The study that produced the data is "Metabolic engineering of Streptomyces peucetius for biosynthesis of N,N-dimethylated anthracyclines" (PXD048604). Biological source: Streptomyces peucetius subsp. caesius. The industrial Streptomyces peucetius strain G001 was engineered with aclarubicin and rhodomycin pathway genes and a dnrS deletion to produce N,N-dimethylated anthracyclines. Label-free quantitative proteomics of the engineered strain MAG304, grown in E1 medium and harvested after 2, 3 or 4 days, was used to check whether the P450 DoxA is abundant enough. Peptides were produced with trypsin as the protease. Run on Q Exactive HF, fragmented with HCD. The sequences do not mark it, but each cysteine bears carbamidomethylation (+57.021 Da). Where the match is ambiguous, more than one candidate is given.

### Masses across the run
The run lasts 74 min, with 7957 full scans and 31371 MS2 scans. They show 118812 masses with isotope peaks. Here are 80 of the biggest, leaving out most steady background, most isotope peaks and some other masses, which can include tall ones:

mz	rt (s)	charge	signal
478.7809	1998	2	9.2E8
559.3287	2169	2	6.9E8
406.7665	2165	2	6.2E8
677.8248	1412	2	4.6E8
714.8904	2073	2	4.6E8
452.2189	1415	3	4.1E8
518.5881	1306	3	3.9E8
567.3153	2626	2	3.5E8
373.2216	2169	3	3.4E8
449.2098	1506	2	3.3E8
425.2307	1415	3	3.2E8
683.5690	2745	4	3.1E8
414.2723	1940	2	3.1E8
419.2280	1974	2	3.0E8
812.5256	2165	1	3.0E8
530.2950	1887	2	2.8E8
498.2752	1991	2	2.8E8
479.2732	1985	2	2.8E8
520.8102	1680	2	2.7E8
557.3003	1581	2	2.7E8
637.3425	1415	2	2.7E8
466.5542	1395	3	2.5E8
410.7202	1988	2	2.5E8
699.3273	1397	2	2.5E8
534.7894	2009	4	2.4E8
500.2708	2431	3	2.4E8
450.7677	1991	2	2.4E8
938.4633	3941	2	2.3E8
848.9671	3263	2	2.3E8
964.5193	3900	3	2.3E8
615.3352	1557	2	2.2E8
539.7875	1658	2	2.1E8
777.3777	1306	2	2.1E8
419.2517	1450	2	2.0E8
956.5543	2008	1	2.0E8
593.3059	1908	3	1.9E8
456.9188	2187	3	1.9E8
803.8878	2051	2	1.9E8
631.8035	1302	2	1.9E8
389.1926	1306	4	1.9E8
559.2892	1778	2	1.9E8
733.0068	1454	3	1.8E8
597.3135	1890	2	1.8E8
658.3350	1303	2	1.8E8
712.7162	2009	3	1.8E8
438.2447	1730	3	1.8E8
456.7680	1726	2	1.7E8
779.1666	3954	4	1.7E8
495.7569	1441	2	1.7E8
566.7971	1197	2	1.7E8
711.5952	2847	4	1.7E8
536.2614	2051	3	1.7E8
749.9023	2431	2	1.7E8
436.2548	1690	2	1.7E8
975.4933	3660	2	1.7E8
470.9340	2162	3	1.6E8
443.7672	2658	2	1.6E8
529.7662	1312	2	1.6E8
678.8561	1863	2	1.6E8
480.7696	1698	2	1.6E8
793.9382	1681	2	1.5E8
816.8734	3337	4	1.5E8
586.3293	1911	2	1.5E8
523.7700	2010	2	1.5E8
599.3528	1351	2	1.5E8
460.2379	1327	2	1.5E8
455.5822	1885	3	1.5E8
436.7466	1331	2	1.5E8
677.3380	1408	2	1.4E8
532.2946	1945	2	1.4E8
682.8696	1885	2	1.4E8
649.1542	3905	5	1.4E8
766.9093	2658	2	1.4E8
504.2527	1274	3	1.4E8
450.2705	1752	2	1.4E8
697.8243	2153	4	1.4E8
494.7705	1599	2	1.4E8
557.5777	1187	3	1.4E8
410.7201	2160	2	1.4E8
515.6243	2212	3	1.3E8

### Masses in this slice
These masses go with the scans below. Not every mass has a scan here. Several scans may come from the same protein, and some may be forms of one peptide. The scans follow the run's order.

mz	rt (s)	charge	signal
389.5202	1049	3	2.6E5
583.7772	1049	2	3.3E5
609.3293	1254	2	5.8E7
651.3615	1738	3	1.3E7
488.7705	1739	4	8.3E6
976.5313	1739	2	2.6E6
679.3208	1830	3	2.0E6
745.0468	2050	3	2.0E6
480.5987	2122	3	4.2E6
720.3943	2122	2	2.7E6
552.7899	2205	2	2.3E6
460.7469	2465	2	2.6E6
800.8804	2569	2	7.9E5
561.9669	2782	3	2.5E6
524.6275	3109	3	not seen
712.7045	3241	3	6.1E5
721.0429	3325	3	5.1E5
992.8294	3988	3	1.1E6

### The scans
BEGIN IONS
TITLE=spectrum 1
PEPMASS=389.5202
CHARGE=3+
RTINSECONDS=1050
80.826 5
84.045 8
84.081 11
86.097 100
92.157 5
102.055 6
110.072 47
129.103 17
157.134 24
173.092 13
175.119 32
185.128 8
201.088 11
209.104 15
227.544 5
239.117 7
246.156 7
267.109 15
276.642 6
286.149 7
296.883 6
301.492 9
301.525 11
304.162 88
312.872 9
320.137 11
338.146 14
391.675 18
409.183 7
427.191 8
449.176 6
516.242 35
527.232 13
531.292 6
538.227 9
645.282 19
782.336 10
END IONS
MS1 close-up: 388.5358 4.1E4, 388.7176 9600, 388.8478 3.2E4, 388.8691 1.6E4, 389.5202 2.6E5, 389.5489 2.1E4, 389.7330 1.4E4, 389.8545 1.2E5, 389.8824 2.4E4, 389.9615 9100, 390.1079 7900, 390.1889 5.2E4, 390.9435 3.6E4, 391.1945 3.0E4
Matched peaks: 84.045 -> E-H2O immonium, 86.097 -> L/I immonium, 102.055 -> E immonium, 110.072 -> H immonium, 157.134 -> a2+, 173.092 -> int. AE-CO, 175.119 -> y1+, 185.128 -> b2+, 201.088 -> int. AE, 209.104 -> int. AH, 267.109 -> int. HE, 286.149 -> y2-H2O+, 304.162 -> y2+, 320.137 -> int. EAH-H2O, 338.146 -> int. EAH, 391.675 -> y6++, 409.183 -> int. AEAH, 427.191 -> y7++, 516.242 -> y4+, 527.232 -> y9++, 645.282 -> y5+, 782.336 -> y6+
Rank 1: LAEAHEPDER - 0.99

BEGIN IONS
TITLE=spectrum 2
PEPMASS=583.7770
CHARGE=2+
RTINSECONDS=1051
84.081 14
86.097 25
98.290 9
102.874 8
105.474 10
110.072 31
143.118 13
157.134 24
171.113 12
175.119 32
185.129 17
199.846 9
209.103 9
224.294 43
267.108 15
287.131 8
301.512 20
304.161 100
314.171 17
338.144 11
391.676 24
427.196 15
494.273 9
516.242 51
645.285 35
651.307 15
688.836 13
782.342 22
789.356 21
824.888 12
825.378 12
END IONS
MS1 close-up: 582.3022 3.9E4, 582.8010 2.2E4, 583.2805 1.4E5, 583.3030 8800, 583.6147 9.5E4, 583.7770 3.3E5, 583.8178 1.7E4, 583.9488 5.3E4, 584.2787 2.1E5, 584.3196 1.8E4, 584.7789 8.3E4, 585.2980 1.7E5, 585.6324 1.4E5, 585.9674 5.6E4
Same neutral mass as scan 1, in a different charge state and at about the same time. Recurring here: that scan's b2+, y1+, y2+, y4+, y5+, y6+, y6++ and y7++.
Matched peaks: 86.097 -> L/I immonium, 110.072 -> H immonium, 157.134 -> a2+, 175.119 -> y1+, 185.129 -> b2+, 209.103 -> int. AH, 267.108 -> int. HE, 304.161 -> y2+, 314.171 -> b3+, 338.144 -> int. EAH, 391.676 -> y6++, 427.196 -> y7++, 516.242 -> y4+, 645.285 -> y5+, 651.307 -> b6+, 782.342 -> y6+
Rank 1: LAEAHEPDER - 0.99

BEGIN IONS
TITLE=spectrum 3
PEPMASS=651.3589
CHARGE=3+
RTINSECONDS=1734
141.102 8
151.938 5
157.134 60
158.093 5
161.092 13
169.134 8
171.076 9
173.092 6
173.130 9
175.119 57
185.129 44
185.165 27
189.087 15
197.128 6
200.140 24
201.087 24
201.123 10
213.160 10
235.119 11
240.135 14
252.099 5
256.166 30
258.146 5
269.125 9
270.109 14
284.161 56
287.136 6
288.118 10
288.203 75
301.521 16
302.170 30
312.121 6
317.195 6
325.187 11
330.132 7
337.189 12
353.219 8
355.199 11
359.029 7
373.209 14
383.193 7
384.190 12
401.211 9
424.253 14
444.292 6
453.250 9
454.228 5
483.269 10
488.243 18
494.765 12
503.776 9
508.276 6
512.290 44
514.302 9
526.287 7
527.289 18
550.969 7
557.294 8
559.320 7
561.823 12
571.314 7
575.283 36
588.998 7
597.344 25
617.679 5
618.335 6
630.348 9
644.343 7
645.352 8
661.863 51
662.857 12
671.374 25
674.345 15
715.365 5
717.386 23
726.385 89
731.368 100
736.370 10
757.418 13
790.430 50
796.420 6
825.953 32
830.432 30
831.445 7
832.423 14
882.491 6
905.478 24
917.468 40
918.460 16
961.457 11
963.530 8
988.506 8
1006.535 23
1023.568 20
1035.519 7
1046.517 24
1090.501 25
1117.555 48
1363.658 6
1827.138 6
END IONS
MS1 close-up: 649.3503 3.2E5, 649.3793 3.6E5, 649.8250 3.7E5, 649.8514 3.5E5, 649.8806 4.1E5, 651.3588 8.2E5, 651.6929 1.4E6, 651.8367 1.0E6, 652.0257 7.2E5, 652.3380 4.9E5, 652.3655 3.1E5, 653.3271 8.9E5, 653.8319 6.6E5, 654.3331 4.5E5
Matched peaks: 157.134 -> int. LA-CO, 158.093 -> y1-NH3+, 161.092 -> a2+, 169.134 -> int. VP-CO, 171.076 -> b2-H2O+, 173.092 -> int. EA-CO, 173.130 -> int. SL-CO, 175.119 -> y1+, 185.129 -> int. LA, 189.087 -> b2+, 197.128 -> int. VP, 200.140 -> int. AK, 201.087 -> int. EA, 201.123 -> int. SL, 240.135 -> int. KE-H2O, 258.146 -> int. KE, 284.161 -> b3-H2O+, 288.203 -> y2+, 302.170 -> b3+, 312.121 -> int. EEA-H2O, 325.187 -> int. VPAG, 330.132 -> int. EEA, 355.199 -> b4-H2O+, 373.209 -> b4+, 503.776 -> y10-NH3++, 512.290 -> y10++, 514.302 -> y4+, 550.969 -> y16+++, 561.823 -> y11++, 597.344 -> y12++, 617.679 -> y18+++, 630.348 -> b6+, 645.352 -> precursor-H2O+++, 661.863 -> y13++, 717.386 -> y14-H2O++, 726.385 -> y14++, 790.430 -> y15++, 825.953 -> y16++, 830.432 -> b8+, 882.491 -> y17++, 1006.535 -> y10-NH3+, 1023.568 -> y10+
Rank 1: TSLAKEEAVPAGAGRPEIR - 0.99
Looks chimeric with: LVEEDGTEIAAR (2+), giving 213.160 -> b2+, 317.195 -> y3+, 559.320 -> y5+, 961.457 -> y9+, 1090.501 -> y10+

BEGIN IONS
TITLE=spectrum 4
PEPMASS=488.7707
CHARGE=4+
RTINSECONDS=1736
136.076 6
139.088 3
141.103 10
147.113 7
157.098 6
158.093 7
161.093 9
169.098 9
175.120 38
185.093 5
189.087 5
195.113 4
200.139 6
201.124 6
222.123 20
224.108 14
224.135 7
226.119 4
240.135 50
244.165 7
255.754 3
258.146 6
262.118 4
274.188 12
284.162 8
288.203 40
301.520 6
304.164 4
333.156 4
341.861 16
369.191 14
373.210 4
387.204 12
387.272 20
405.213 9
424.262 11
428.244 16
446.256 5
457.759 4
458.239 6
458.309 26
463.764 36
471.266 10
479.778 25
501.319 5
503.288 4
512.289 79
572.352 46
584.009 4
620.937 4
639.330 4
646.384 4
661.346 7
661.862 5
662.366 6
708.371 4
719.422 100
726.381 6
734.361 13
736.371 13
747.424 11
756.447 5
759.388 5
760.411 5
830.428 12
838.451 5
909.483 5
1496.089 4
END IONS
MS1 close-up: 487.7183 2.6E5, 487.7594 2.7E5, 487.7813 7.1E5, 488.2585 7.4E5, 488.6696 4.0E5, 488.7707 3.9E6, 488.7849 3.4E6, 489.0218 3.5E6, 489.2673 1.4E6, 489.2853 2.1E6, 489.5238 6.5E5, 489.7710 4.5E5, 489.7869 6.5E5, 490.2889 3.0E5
Same neutral mass as scan 3, at another charge and at about the same time. The peaks in common include scan 3's b2+, b4+, b8+, y1+, y2+, y10++, y13++ and y14++.
Matched peaks: 158.093 -> y1-NH3+, 161.093 -> a2+, 175.120 -> y1+, 189.087 -> b2+, 224.135 -> y5+++, 226.119 -> int. PAG, 284.162 -> b3-H2O+, 288.203 -> y2+, 341.861 -> y10+++, 373.210 -> b4+, 428.244 -> y8++, 463.764 -> y9++, 503.288 -> y10-H2O++, 512.289 -> y10++, 661.862 -> y13++, 662.366 -> y13++ 13C, 726.381 -> y14++, 759.388 -> b7+, 830.428 -> b8+, 838.451 -> y8-NH3+, 909.483 -> y9-NH3+
Rank 1: TSLAKEEAVPAGAGRPEIR - 0.99

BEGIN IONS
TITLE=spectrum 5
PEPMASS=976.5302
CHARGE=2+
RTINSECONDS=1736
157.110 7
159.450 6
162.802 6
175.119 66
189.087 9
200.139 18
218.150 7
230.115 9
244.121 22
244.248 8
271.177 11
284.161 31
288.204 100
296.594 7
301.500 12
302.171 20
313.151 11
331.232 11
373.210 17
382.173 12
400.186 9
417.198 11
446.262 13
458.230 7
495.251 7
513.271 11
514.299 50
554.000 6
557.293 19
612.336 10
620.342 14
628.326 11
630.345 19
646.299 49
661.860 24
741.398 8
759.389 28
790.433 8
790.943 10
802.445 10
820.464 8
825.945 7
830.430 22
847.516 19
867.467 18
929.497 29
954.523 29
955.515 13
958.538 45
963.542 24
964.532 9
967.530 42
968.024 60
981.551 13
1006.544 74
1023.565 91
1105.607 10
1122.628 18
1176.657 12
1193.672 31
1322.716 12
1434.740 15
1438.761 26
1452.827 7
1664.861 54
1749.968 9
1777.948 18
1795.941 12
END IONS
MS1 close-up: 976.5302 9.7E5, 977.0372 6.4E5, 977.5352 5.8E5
The same neutral mass as scan 4, at another charge and at about the same time. Recurring here: that scan's b2+, b4+, b7+, b8+, y1+, y2+ and y13++.
Matched peaks: 157.110 -> y1-H2O+, 175.119 -> y1+, 189.087 -> b2+, 200.139 -> int. AK, 271.177 -> y2-NH3+, 284.161 -> b3-H2O+, 288.204 -> y2+, 302.171 -> b3+, 373.210 -> b4+, 514.299 -> y4+, 612.336 -> b6-H2O+, 630.345 -> b6+, 661.860 -> y13++, 759.389 -> b7+, 790.433 -> y15++, 825.945 -> y16++, 830.430 -> b8+, 929.497 -> b9+, 967.530 -> precursor-H2O++, 968.024 -> precursor-NH3++, 1006.544 -> y10-NH3+, 1023.565 -> y10+, 1105.607 -> y11-NH3+, 1122.628 -> y11+, 1176.657 -> y12-NH3+, 1193.672 -> y12+, 1322.716 -> y13+, 1434.740 -> y14-NH3+, 1438.761 -> b15+, 1664.861 -> b17+, 1777.948 -> b18+
Rank 1: TSLAKEEAVPAGAGRPEIR - 0.99

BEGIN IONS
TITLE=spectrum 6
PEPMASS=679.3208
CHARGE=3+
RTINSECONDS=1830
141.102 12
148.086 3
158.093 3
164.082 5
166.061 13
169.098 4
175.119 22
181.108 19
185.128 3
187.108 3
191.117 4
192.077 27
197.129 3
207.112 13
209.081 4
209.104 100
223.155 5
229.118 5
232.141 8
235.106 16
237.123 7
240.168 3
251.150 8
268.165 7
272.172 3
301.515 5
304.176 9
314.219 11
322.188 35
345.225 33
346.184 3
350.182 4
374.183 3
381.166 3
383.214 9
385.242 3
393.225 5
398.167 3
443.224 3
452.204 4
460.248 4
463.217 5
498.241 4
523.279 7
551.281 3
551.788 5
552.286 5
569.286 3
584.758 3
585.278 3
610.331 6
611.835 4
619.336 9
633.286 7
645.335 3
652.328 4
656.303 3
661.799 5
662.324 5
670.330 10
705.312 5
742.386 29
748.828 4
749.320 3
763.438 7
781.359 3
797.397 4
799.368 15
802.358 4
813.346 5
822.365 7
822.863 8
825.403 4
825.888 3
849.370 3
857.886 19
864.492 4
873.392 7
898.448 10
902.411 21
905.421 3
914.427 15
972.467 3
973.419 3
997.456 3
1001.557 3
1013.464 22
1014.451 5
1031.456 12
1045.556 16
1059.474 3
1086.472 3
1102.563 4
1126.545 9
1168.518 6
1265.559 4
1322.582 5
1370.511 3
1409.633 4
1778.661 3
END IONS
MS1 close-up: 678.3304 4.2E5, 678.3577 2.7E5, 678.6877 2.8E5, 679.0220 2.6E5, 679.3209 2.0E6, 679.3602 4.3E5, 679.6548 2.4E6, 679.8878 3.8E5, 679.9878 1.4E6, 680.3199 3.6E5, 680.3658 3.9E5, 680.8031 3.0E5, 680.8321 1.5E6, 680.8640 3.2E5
Matched peaks: 158.093 -> y1-NH3+, 175.119 -> y1+, 181.108 -> a2+, 185.128 -> int. LA, 207.112 -> int. FS-CO, 209.104 -> b2+, 223.155 -> int. HL-CO, 229.118 -> int. DI, 232.141 -> y2+, 235.106 -> int. FS, 251.150 -> int. HL, 304.176 -> b3-H2O+, 322.188 -> b3+, 345.225 -> y3+, 393.225 -> b4+, 398.167 -> int. PGQD, 443.224 -> y4-NH3+, 460.248 -> y4+, 584.758 -> y10++, 633.286 -> y11++, 645.335 -> y6+, 661.799 -> y12++, 705.312 -> y13++, 742.386 -> y7+, 748.828 -> y14++, 822.365 -> y15++, 822.863 -> y15++ 13C, 849.370 -> y16-NH3++, 857.886 -> y16++, 902.411 -> y8+, 905.421 -> y17-H2O++, 914.427 -> y17++, 1031.456 -> y9+, 1168.518 -> y10+, 1265.559 -> y11+, 1322.582 -> y12+, 1409.633 -> y13+
Rank 1: AHLAFSSGPHECPGQDIGR - 0.99

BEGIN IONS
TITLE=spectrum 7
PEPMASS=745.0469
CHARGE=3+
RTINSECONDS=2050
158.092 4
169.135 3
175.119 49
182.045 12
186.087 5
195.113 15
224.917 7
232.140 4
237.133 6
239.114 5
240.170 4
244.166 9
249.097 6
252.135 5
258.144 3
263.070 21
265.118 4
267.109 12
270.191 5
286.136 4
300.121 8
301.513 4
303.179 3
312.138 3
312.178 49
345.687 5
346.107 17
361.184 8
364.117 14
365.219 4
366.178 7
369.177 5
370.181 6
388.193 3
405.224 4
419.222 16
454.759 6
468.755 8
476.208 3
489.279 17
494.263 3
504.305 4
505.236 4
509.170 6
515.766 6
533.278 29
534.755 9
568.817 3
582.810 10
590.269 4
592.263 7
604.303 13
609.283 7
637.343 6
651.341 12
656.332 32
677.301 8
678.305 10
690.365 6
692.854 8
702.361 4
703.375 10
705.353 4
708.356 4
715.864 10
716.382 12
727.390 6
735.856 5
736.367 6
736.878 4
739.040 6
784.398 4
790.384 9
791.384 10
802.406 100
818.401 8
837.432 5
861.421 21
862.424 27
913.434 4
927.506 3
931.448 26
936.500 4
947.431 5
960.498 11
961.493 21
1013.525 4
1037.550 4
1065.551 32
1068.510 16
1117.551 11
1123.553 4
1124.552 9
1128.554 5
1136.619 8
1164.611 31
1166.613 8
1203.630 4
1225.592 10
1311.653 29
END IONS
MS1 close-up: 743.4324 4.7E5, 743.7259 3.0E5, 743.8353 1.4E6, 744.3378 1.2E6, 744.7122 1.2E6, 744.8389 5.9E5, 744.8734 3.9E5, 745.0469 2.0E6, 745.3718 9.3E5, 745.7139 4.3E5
Matched peaks: 158.092 -> y1-NH3+, 175.119 -> y1+, 270.191 -> b2+, 345.687 -> b6++, 366.178 -> int. EVH, 405.224 -> int. LPHG, 419.222 -> b7++, 468.755 -> b8++, 504.305 -> b4+, 505.236 -> y4+, 533.278 -> b9++, 534.755 -> y9++, 582.810 -> b10++, 592.263 -> y5+, 651.341 -> b11++, 690.365 -> b6+, 705.353 -> y6+, 715.864 -> b12++, 739.040 -> precursor-NH3+++, 784.398 -> y7-H2O+, 802.406 -> y7+, 837.432 -> b7+, 913.434 -> y8-H2O+, 931.448 -> y8+, 936.500 -> b8+, 1037.550 -> a9+, 1065.551 -> b9+, 1068.510 -> y9+, 1136.619 -> a10+, 1164.611 -> b10+
Rank 1: RLPHGEFVEVHEPLSQSDR via the M+1 peak - 0.99

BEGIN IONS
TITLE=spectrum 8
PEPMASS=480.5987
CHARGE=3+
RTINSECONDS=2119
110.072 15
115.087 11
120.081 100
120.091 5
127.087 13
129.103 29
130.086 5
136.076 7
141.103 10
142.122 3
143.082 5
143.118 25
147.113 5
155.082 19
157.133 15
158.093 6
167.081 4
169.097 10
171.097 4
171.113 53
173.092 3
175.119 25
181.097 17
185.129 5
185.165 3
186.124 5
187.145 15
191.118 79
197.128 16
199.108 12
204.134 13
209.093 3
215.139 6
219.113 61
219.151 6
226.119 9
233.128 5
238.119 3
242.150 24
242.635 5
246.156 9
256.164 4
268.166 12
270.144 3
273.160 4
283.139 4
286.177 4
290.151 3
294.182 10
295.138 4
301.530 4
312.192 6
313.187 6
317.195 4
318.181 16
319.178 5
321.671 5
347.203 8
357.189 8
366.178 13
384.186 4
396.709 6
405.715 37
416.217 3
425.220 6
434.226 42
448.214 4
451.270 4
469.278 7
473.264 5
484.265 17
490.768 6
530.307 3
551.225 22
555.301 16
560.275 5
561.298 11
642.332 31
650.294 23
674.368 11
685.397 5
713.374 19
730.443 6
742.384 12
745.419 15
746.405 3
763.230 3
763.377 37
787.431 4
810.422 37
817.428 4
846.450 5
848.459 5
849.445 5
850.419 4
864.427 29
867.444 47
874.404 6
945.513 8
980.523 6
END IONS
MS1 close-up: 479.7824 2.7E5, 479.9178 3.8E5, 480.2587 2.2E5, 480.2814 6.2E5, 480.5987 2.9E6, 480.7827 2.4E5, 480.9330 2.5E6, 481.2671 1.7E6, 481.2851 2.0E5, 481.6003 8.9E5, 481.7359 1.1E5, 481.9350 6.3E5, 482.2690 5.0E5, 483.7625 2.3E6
Matched peaks: 110.072 -> H immonium, 115.087 -> int. AA-CO, 120.081 -> F immonium, 127.087 -> int. GP-CO, 141.103 -> int. PA-CO, 143.082 -> int. AA, 143.118 -> int. VA-CO, 155.082 -> int. GP, 157.133 -> int. AL-CO, 158.093 -> y1-NH3+, 169.097 -> int. PA, 171.113 -> int. VA, 173.092 -> int. TA, 175.119 -> y1+, 185.129 -> int. AL, 191.118 -> a2+, 219.113 -> b2+, 226.119 -> int. GPA, 242.150 -> int. VAA, 242.635 -> y4++, 246.156 -> y2+, 256.164 -> int. AAL, 268.166 -> int. LGP, 313.187 -> int. AALG, 318.181 -> b3+, 321.671 -> y6++, 347.203 -> y3+, 357.189 -> y7++, 396.709 -> y8-H2O++, 405.715 -> y8++, 425.220 -> y9-H2O++, 434.226 -> y9++, 484.265 -> y4+, 490.768 -> y10++, 555.301 -> y5+, 642.332 -> y6+, 713.374 -> y7+, 810.422 -> y8+, 850.419 -> y9-NH3+, 867.444 -> y9+, 980.523 -> y10+
Rank 1: AFVAALGPASAHTAR - 0.99
Looks chimeric with: LTALLESGR (2+), giving 215.139 -> b2+, 286.177 -> b3+, 448.214 -> y4+, 561.298 -> y5+, 745.419 -> y7+

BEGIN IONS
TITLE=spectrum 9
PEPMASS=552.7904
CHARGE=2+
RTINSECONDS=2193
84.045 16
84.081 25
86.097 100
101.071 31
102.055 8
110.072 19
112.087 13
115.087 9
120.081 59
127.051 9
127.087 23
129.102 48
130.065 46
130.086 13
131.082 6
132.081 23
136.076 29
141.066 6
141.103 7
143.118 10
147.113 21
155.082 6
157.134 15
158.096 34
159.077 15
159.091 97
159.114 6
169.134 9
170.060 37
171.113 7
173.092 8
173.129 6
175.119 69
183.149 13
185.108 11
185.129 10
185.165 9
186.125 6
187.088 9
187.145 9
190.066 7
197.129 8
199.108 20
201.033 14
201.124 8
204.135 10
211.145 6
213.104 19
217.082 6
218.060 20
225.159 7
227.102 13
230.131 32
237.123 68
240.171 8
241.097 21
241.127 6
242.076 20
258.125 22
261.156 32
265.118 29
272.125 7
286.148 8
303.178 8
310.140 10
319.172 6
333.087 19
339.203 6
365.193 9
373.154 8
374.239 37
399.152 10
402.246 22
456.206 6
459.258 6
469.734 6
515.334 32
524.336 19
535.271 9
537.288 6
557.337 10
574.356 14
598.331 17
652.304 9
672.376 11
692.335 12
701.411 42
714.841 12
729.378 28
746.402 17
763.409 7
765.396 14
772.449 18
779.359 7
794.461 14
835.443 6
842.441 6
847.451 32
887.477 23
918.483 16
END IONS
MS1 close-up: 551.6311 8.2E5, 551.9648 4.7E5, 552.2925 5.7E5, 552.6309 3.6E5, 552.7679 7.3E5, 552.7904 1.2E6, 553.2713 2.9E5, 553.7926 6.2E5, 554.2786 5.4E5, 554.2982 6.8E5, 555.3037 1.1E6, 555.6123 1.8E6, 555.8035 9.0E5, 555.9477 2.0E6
Matched peaks: 84.081 -> K-NH3 immonium, 86.097 -> L/I immonium, 129.102 -> y1-H2O+, 130.086 -> y1-NH3+, 147.113 -> y1+, 159.091 -> W immonium, 186.125 -> y2-H2O+, 204.135 -> y2+, 230.131 -> a2+, 258.125 -> b2+, 261.156 -> y3+, 365.193 -> y8-NH3++, 374.239 -> y4+, 574.356 -> y6+, 729.378 -> y8-NH3+, 746.402 -> y8+, 847.451 -> y9+, 918.483 -> y10+
Rank 1: WATGDTVLGGK - 0.99

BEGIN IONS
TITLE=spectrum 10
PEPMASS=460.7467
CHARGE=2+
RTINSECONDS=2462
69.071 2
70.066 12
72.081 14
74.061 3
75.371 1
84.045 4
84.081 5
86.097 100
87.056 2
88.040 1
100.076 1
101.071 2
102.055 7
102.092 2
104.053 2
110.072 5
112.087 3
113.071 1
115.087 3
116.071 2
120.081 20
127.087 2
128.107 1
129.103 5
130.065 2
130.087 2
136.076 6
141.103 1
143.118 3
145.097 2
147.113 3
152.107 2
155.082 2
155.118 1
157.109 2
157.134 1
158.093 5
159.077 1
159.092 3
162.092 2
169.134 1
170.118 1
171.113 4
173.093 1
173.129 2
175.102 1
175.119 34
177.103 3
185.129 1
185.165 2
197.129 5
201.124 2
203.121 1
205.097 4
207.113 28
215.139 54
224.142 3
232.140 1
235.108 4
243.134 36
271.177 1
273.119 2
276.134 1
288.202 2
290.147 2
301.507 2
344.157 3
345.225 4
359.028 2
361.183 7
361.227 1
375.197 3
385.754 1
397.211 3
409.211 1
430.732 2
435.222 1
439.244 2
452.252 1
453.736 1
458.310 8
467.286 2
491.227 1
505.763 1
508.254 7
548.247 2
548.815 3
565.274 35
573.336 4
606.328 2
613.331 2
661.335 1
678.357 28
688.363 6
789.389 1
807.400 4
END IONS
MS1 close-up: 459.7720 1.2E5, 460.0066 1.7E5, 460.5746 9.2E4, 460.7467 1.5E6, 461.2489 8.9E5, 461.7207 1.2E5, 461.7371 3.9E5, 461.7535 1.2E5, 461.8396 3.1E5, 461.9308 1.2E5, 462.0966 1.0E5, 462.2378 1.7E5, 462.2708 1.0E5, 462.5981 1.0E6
Matched peaks: 84.045 -> E-H2O immonium, 86.097 -> L/I immonium, 88.040 -> D immonium, 102.055 -> E immonium, 112.087 -> R-NH3 immonium, 120.081 -> F immonium, 143.118 -> int. IG-CO, 157.109 -> y1-H2O+, 158.093 -> y1-NH3+, 171.113 -> int. IG, 175.119 -> y1+, 177.103 -> int. GF-CO, 205.097 -> int. GF, 215.139 -> a2+, 243.134 -> b2+, 273.119 -> y2-NH3+, 276.134 -> int. GFA, 290.147 -> y2+, 344.157 -> y3-NH3+, 361.183 -> y3+, 491.227 -> y4-NH3+, 508.254 -> y4+, 548.247 -> y5-NH3+, 565.274 -> y5+, 613.331 -> b6-H2O+, 661.335 -> y6-NH3+, 678.357 -> y6+, 789.389 -> y7-H2O+, 807.400 -> y7+
Rank 1: LEIGFADR - 0.99
Looks chimeric with: SFDDLGIR (2+), giving 235.108 -> b2+, 288.202 -> y2+, 345.225 -> y3+, 458.310 -> y4+, 573.336 -> y5+, 688.363 -> y6+

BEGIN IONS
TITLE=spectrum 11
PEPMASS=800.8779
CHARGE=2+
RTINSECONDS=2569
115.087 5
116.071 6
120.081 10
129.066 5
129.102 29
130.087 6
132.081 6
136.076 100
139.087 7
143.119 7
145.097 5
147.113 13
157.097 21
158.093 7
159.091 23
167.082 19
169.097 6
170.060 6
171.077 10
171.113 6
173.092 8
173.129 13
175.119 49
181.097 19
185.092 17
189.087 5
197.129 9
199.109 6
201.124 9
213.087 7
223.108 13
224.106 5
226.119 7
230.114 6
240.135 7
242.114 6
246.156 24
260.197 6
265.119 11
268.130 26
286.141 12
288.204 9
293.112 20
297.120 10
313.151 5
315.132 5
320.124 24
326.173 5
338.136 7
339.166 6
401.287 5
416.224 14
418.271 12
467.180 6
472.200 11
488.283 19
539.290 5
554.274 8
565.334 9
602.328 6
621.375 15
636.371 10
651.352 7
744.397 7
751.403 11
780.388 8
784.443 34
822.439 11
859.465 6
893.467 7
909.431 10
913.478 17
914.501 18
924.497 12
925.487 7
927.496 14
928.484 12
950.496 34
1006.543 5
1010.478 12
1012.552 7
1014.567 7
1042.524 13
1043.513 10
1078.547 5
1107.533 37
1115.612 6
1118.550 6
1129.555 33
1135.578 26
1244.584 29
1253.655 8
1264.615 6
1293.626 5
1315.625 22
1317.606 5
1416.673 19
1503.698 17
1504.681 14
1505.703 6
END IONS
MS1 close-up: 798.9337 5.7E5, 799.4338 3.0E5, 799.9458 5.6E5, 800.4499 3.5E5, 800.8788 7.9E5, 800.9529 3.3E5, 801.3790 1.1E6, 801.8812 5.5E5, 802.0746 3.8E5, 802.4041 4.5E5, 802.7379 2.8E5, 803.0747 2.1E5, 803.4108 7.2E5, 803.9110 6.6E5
Matched peaks: 136.076 -> Y immonium, 157.097 -> a2+, 158.093 -> y1-NH3+, 167.082 -> b2-H2O+, 175.119 -> y1+, 185.092 -> b2+, 268.130 -> b3-H2O+, 286.141 -> b3+, 288.204 -> y2+, 339.166 -> b4-H2O+, 401.287 -> y3+, 472.200 -> b5+, 621.375 -> y5+, 784.443 -> y6+, 913.478 -> y7+, 1042.524 -> y8+, 1129.555 -> y9+, 1244.584 -> y10+, 1315.625 -> y11+, 1416.673 -> y12+, 1503.698 -> y13+
Rank 1: PSTADSEEYGYILR - 0.99

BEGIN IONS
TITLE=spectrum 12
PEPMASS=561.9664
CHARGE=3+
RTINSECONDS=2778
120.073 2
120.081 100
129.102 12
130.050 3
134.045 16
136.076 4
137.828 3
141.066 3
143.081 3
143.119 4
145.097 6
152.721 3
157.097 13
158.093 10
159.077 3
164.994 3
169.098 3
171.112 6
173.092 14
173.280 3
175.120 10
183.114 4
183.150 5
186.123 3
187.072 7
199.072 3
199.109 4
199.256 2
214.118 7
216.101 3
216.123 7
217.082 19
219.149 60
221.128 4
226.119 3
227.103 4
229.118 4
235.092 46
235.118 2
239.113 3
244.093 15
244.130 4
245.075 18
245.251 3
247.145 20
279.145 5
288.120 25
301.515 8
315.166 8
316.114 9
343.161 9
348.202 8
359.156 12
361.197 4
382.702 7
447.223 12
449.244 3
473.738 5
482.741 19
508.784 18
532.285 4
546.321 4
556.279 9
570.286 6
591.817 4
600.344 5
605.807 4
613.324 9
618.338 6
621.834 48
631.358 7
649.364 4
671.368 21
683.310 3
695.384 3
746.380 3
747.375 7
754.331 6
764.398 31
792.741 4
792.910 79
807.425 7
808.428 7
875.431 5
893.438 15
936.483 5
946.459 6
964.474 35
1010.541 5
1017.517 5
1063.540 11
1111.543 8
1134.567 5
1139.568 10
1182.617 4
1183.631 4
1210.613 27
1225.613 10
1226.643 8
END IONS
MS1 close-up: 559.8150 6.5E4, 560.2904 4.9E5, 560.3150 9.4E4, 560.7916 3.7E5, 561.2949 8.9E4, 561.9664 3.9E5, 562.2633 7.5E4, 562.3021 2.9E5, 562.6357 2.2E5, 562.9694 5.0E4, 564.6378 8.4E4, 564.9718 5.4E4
Matched peaks: 129.102 -> a2+, 157.097 -> b2+, 158.093 -> y1-NH3+, 175.120 -> y1+, 186.123 -> a3+, 214.118 -> b3+, 244.093 -> int. GGE, 315.166 -> a4+, 343.161 -> b4+, 508.784 -> y8++, 613.324 -> y10-NH3++, 618.338 -> y5+, 621.834 -> y10++, 671.368 -> y11++, 746.380 -> b14-H2O++, 747.375 -> y6+, 764.398 -> y13++, 792.910 -> y14++
Rank 1: VGGEVPELREWTVGR - 0.99

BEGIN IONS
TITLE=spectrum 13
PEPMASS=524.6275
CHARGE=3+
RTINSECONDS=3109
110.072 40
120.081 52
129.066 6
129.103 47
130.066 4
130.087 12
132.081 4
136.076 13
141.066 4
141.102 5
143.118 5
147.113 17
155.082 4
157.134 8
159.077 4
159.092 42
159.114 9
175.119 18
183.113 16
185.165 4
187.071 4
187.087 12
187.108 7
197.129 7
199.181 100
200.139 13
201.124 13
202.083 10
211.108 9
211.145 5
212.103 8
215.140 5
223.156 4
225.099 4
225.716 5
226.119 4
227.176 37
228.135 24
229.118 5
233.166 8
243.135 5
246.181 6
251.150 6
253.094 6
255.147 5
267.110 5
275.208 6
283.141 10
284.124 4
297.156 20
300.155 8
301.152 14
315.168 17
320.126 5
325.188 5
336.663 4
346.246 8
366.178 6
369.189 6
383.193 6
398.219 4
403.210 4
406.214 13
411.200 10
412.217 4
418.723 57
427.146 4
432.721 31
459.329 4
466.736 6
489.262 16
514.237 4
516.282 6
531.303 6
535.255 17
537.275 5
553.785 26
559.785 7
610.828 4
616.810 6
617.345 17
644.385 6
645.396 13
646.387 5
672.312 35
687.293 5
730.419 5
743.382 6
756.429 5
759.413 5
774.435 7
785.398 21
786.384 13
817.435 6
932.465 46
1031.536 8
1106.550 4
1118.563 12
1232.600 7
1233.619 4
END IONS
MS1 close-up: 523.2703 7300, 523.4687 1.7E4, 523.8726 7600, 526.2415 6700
Matched peaks: 110.072 -> H immonium, 120.081 -> F immonium, 129.103 -> y1-H2O+, 130.087 -> y1-NH3+, 147.113 -> y1+, 199.181 -> a2+, 227.176 -> b2+, 246.181 -> y2+, 283.141 -> int. NSV-H2O, 297.156 -> int. LNS-H2O, 301.152 -> int. NSV, 315.168 -> int. LNS, 336.663 -> y5++, 398.219 -> int. FLH, 406.214 -> y3+, 466.736 -> y7++, 535.255 -> y4+, 559.785 -> y9++, 616.810 -> y10++, 672.312 -> y5+, 785.398 -> y6+, 932.465 -> y7+, 1031.536 -> y8+, 1118.563 -> y9+, 1232.600 -> y10+
Rank 1: ILLNSVFLHECVK - 0.99

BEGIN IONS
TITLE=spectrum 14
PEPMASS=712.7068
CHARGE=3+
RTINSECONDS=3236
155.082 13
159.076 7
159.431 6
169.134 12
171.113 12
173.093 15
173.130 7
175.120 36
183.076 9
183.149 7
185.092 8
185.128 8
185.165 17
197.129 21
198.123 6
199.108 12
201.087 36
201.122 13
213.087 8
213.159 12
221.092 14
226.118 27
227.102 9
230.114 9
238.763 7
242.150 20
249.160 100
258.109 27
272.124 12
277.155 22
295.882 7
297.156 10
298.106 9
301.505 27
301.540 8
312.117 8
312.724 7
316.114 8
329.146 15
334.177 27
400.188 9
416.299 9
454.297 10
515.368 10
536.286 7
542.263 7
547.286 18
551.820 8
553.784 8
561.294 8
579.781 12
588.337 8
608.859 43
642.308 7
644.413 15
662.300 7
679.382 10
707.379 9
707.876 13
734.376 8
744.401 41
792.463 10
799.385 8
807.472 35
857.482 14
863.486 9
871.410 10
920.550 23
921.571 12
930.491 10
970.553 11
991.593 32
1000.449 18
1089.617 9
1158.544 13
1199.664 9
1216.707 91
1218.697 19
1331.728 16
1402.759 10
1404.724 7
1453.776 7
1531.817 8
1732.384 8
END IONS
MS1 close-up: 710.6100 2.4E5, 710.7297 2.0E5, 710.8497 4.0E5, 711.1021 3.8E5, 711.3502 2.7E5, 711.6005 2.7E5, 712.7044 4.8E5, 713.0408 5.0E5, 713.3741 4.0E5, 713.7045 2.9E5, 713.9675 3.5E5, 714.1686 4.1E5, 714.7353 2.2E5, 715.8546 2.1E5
Matched peaks: 249.160 -> a2+, 258.109 -> int. GAE, 272.124 -> int. AEA, 277.155 -> b2+, 297.156 -> int. PQA, 298.106 -> int. EAD-H2O, 316.114 -> int. EAD, 329.146 -> int. GAEA, 334.177 -> b3+, 416.299 -> y3+, 515.368 -> y4+, 551.820 -> y9-NH3++, 608.859 -> y10++, 644.413 -> y5+, 807.472 -> y6+, 920.550 -> y7+, 930.491 -> y17++, 991.593 -> y8+, 1216.707 -> y10+, 1331.728 -> y11+, 1402.759 -> y12+, 1531.817 -> y13+
Rank 1: LYGAEAEADPQALYEVLRK - 0.99

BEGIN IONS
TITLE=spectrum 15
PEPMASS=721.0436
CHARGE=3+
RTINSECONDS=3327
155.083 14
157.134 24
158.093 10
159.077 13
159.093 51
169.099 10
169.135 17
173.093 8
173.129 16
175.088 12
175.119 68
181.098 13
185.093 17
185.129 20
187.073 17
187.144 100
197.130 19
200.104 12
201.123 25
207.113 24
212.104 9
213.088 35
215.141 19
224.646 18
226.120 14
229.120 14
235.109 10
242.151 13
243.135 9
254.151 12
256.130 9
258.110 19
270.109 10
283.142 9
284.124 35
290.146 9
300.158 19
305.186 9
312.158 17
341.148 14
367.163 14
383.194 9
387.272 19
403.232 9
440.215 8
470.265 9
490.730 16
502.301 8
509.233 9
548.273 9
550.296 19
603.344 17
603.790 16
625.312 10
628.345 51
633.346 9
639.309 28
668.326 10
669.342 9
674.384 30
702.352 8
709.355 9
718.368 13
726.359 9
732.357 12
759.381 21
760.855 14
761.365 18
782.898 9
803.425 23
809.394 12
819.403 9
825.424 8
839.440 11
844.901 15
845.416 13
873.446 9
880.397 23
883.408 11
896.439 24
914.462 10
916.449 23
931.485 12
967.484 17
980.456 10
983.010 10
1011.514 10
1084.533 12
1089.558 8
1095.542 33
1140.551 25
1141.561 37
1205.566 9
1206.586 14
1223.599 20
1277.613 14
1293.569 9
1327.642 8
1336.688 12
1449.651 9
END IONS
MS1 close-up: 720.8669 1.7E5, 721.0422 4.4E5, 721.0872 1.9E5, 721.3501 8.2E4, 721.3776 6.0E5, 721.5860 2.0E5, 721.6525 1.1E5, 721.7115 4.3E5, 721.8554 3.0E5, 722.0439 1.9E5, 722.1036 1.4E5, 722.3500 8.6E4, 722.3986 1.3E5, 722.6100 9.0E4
Matched peaks: 158.093 -> y1-NH3+, 169.135 -> a2+, 175.119 -> y1+, 197.130 -> b2+, 200.104 -> int. GAA, 284.124 -> int. PDA, 312.158 -> b3+, 383.194 -> b4+, 440.215 -> y7-NH3++, 470.265 -> int. EVIQ, 548.273 -> y10++, 603.790 -> y11-NH3++, 628.345 -> y5+, 718.368 -> y13++, 726.359 -> b7+, 759.381 -> y6+, 782.898 -> y14++, 825.424 -> b8+, 839.440 -> y15++, 896.439 -> y7+, 967.484 -> y8+, 983.010 -> y18++, 1095.542 -> y10+, 1205.566 -> y11-H2O+, 1206.586 -> y11-NH3+, 1223.599 -> y11+, 1336.688 -> y12+
Rank 1: VPDATLEVIQGAAHMPNLER - 0.99

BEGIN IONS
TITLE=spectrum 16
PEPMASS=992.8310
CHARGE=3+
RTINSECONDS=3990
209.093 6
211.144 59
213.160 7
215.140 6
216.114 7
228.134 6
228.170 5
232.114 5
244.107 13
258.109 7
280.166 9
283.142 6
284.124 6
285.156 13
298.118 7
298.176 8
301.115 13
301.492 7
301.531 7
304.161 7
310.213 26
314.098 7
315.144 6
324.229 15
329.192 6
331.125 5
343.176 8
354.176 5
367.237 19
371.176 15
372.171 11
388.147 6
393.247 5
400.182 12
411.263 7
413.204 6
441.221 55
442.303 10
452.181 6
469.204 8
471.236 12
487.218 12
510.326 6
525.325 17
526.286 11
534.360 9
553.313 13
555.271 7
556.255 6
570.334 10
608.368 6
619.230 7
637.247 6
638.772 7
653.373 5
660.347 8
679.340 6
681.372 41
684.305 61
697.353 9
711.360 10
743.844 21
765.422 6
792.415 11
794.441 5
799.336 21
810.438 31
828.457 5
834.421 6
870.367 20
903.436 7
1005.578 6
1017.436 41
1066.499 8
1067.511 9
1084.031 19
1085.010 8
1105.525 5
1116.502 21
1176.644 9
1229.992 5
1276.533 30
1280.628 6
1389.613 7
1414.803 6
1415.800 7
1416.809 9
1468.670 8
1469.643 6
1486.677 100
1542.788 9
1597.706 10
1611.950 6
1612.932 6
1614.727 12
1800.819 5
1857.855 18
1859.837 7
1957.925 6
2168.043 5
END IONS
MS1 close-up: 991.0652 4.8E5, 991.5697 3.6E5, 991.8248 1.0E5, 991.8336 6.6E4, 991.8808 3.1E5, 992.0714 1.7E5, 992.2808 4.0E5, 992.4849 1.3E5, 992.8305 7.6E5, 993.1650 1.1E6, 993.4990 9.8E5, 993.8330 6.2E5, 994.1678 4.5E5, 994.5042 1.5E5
Matched peaks: 211.144 -> int. PL, 213.160 -> int. IV, 216.114 -> int. GW-CO, 244.107 -> int. GW, 280.166 -> int. SPL-H2O, 285.156 -> b3+, 298.176 -> int. SPL, 301.115 -> int. GQD, 304.161 -> y2+, 310.213 -> int. PIV, 315.144 -> int. WQ, 324.229 -> int. PLL, 331.125 -> int. QDS, 343.176 -> int. VGW, 367.237 -> int. PIVG, 371.176 -> int. PIC, 388.147 -> int. GQDS, 400.182 -> b4+, 411.263 -> int. SPLL, 413.204 -> int. DSPL, 441.221 -> y3+, 469.204 -> b5-H2O+, 471.236 -> int. VGWQ, 487.218 -> b5+, 553.313 -> int. PIVGW, 556.255 -> y4+, 638.772 -> y11++, 679.340 -> b7-H2O+, 681.372 -> int. PIVGWQ, 684.305 -> y6+, 697.353 -> b7+, 743.844 -> y13++, 792.415 -> b8-H2O+, 799.336 -> y7+, 810.438 -> b8+, 870.367 -> y8+, 1017.436 -> y9+, 1084.031 -> y19++, 1116.502 -> y10+, 1176.644 -> b12+, 1276.533 -> y11+, 1280.628 -> y23-NH3++, 1389.613 -> y12+, 1468.670 -> y13-H2O+, 1469.643 -> y13-NH3+, 1486.677 -> y13+, 1597.706 -> y14-NH3+, 1614.727 -> y14+, 1800.819 -> y15+, 1857.855 -> y16+
Rank 1: VGQDSPLLPIVGWQPICVFADGADHER - 0.99

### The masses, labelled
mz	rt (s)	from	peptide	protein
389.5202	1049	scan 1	LAEAHEPDER	-
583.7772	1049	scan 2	LAEAHEPDER	-
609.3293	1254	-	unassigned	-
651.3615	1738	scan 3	TSLAKEEAVPAGAGRPEIR	-
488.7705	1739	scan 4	TSLAKEEAVPAGAGRPEIR	-
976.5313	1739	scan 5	TSLAKEEAVPAGAGRPEIR	-
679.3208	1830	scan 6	AHLAFSSGPHECPGQDIGR	Putative cytochrome P450 (Q70AS6)
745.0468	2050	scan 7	RLPHGEFVEVHEPLSQSDR via the M+1 peak	-
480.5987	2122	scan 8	AFVAALGPASAHTAR	-
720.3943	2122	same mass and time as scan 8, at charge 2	AFVAALGPASAHTAR	-
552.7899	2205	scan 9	WATGDTVLGGK	Putative cytochrome P450 (Q70AS6)
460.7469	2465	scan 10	LEIGFADR	-
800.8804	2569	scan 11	PSTADSEEYGYILR	-
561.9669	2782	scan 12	VGGEVPELREWTVGR	-
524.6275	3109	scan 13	ILLNSVFLHECVK	-
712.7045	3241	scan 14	LYGAEAEADPQALYEVLRK	Putative cytochrome P450 (Q70AS6)
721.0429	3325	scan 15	VPDATLEVIQGAAHMPNLER	-
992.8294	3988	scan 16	VGQDSPLLPIVGWQPICVFADGADHER	Putative cytochrome P450 (Q70AS6)

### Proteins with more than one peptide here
- Scans 6, 9, 14 and 16: 4 peptides of Putative cytochrome P450 (cyp0618, Q70AS6). These scans cover residues 31-49, 99-125, 312-322 and 356-374 of its 476 residues.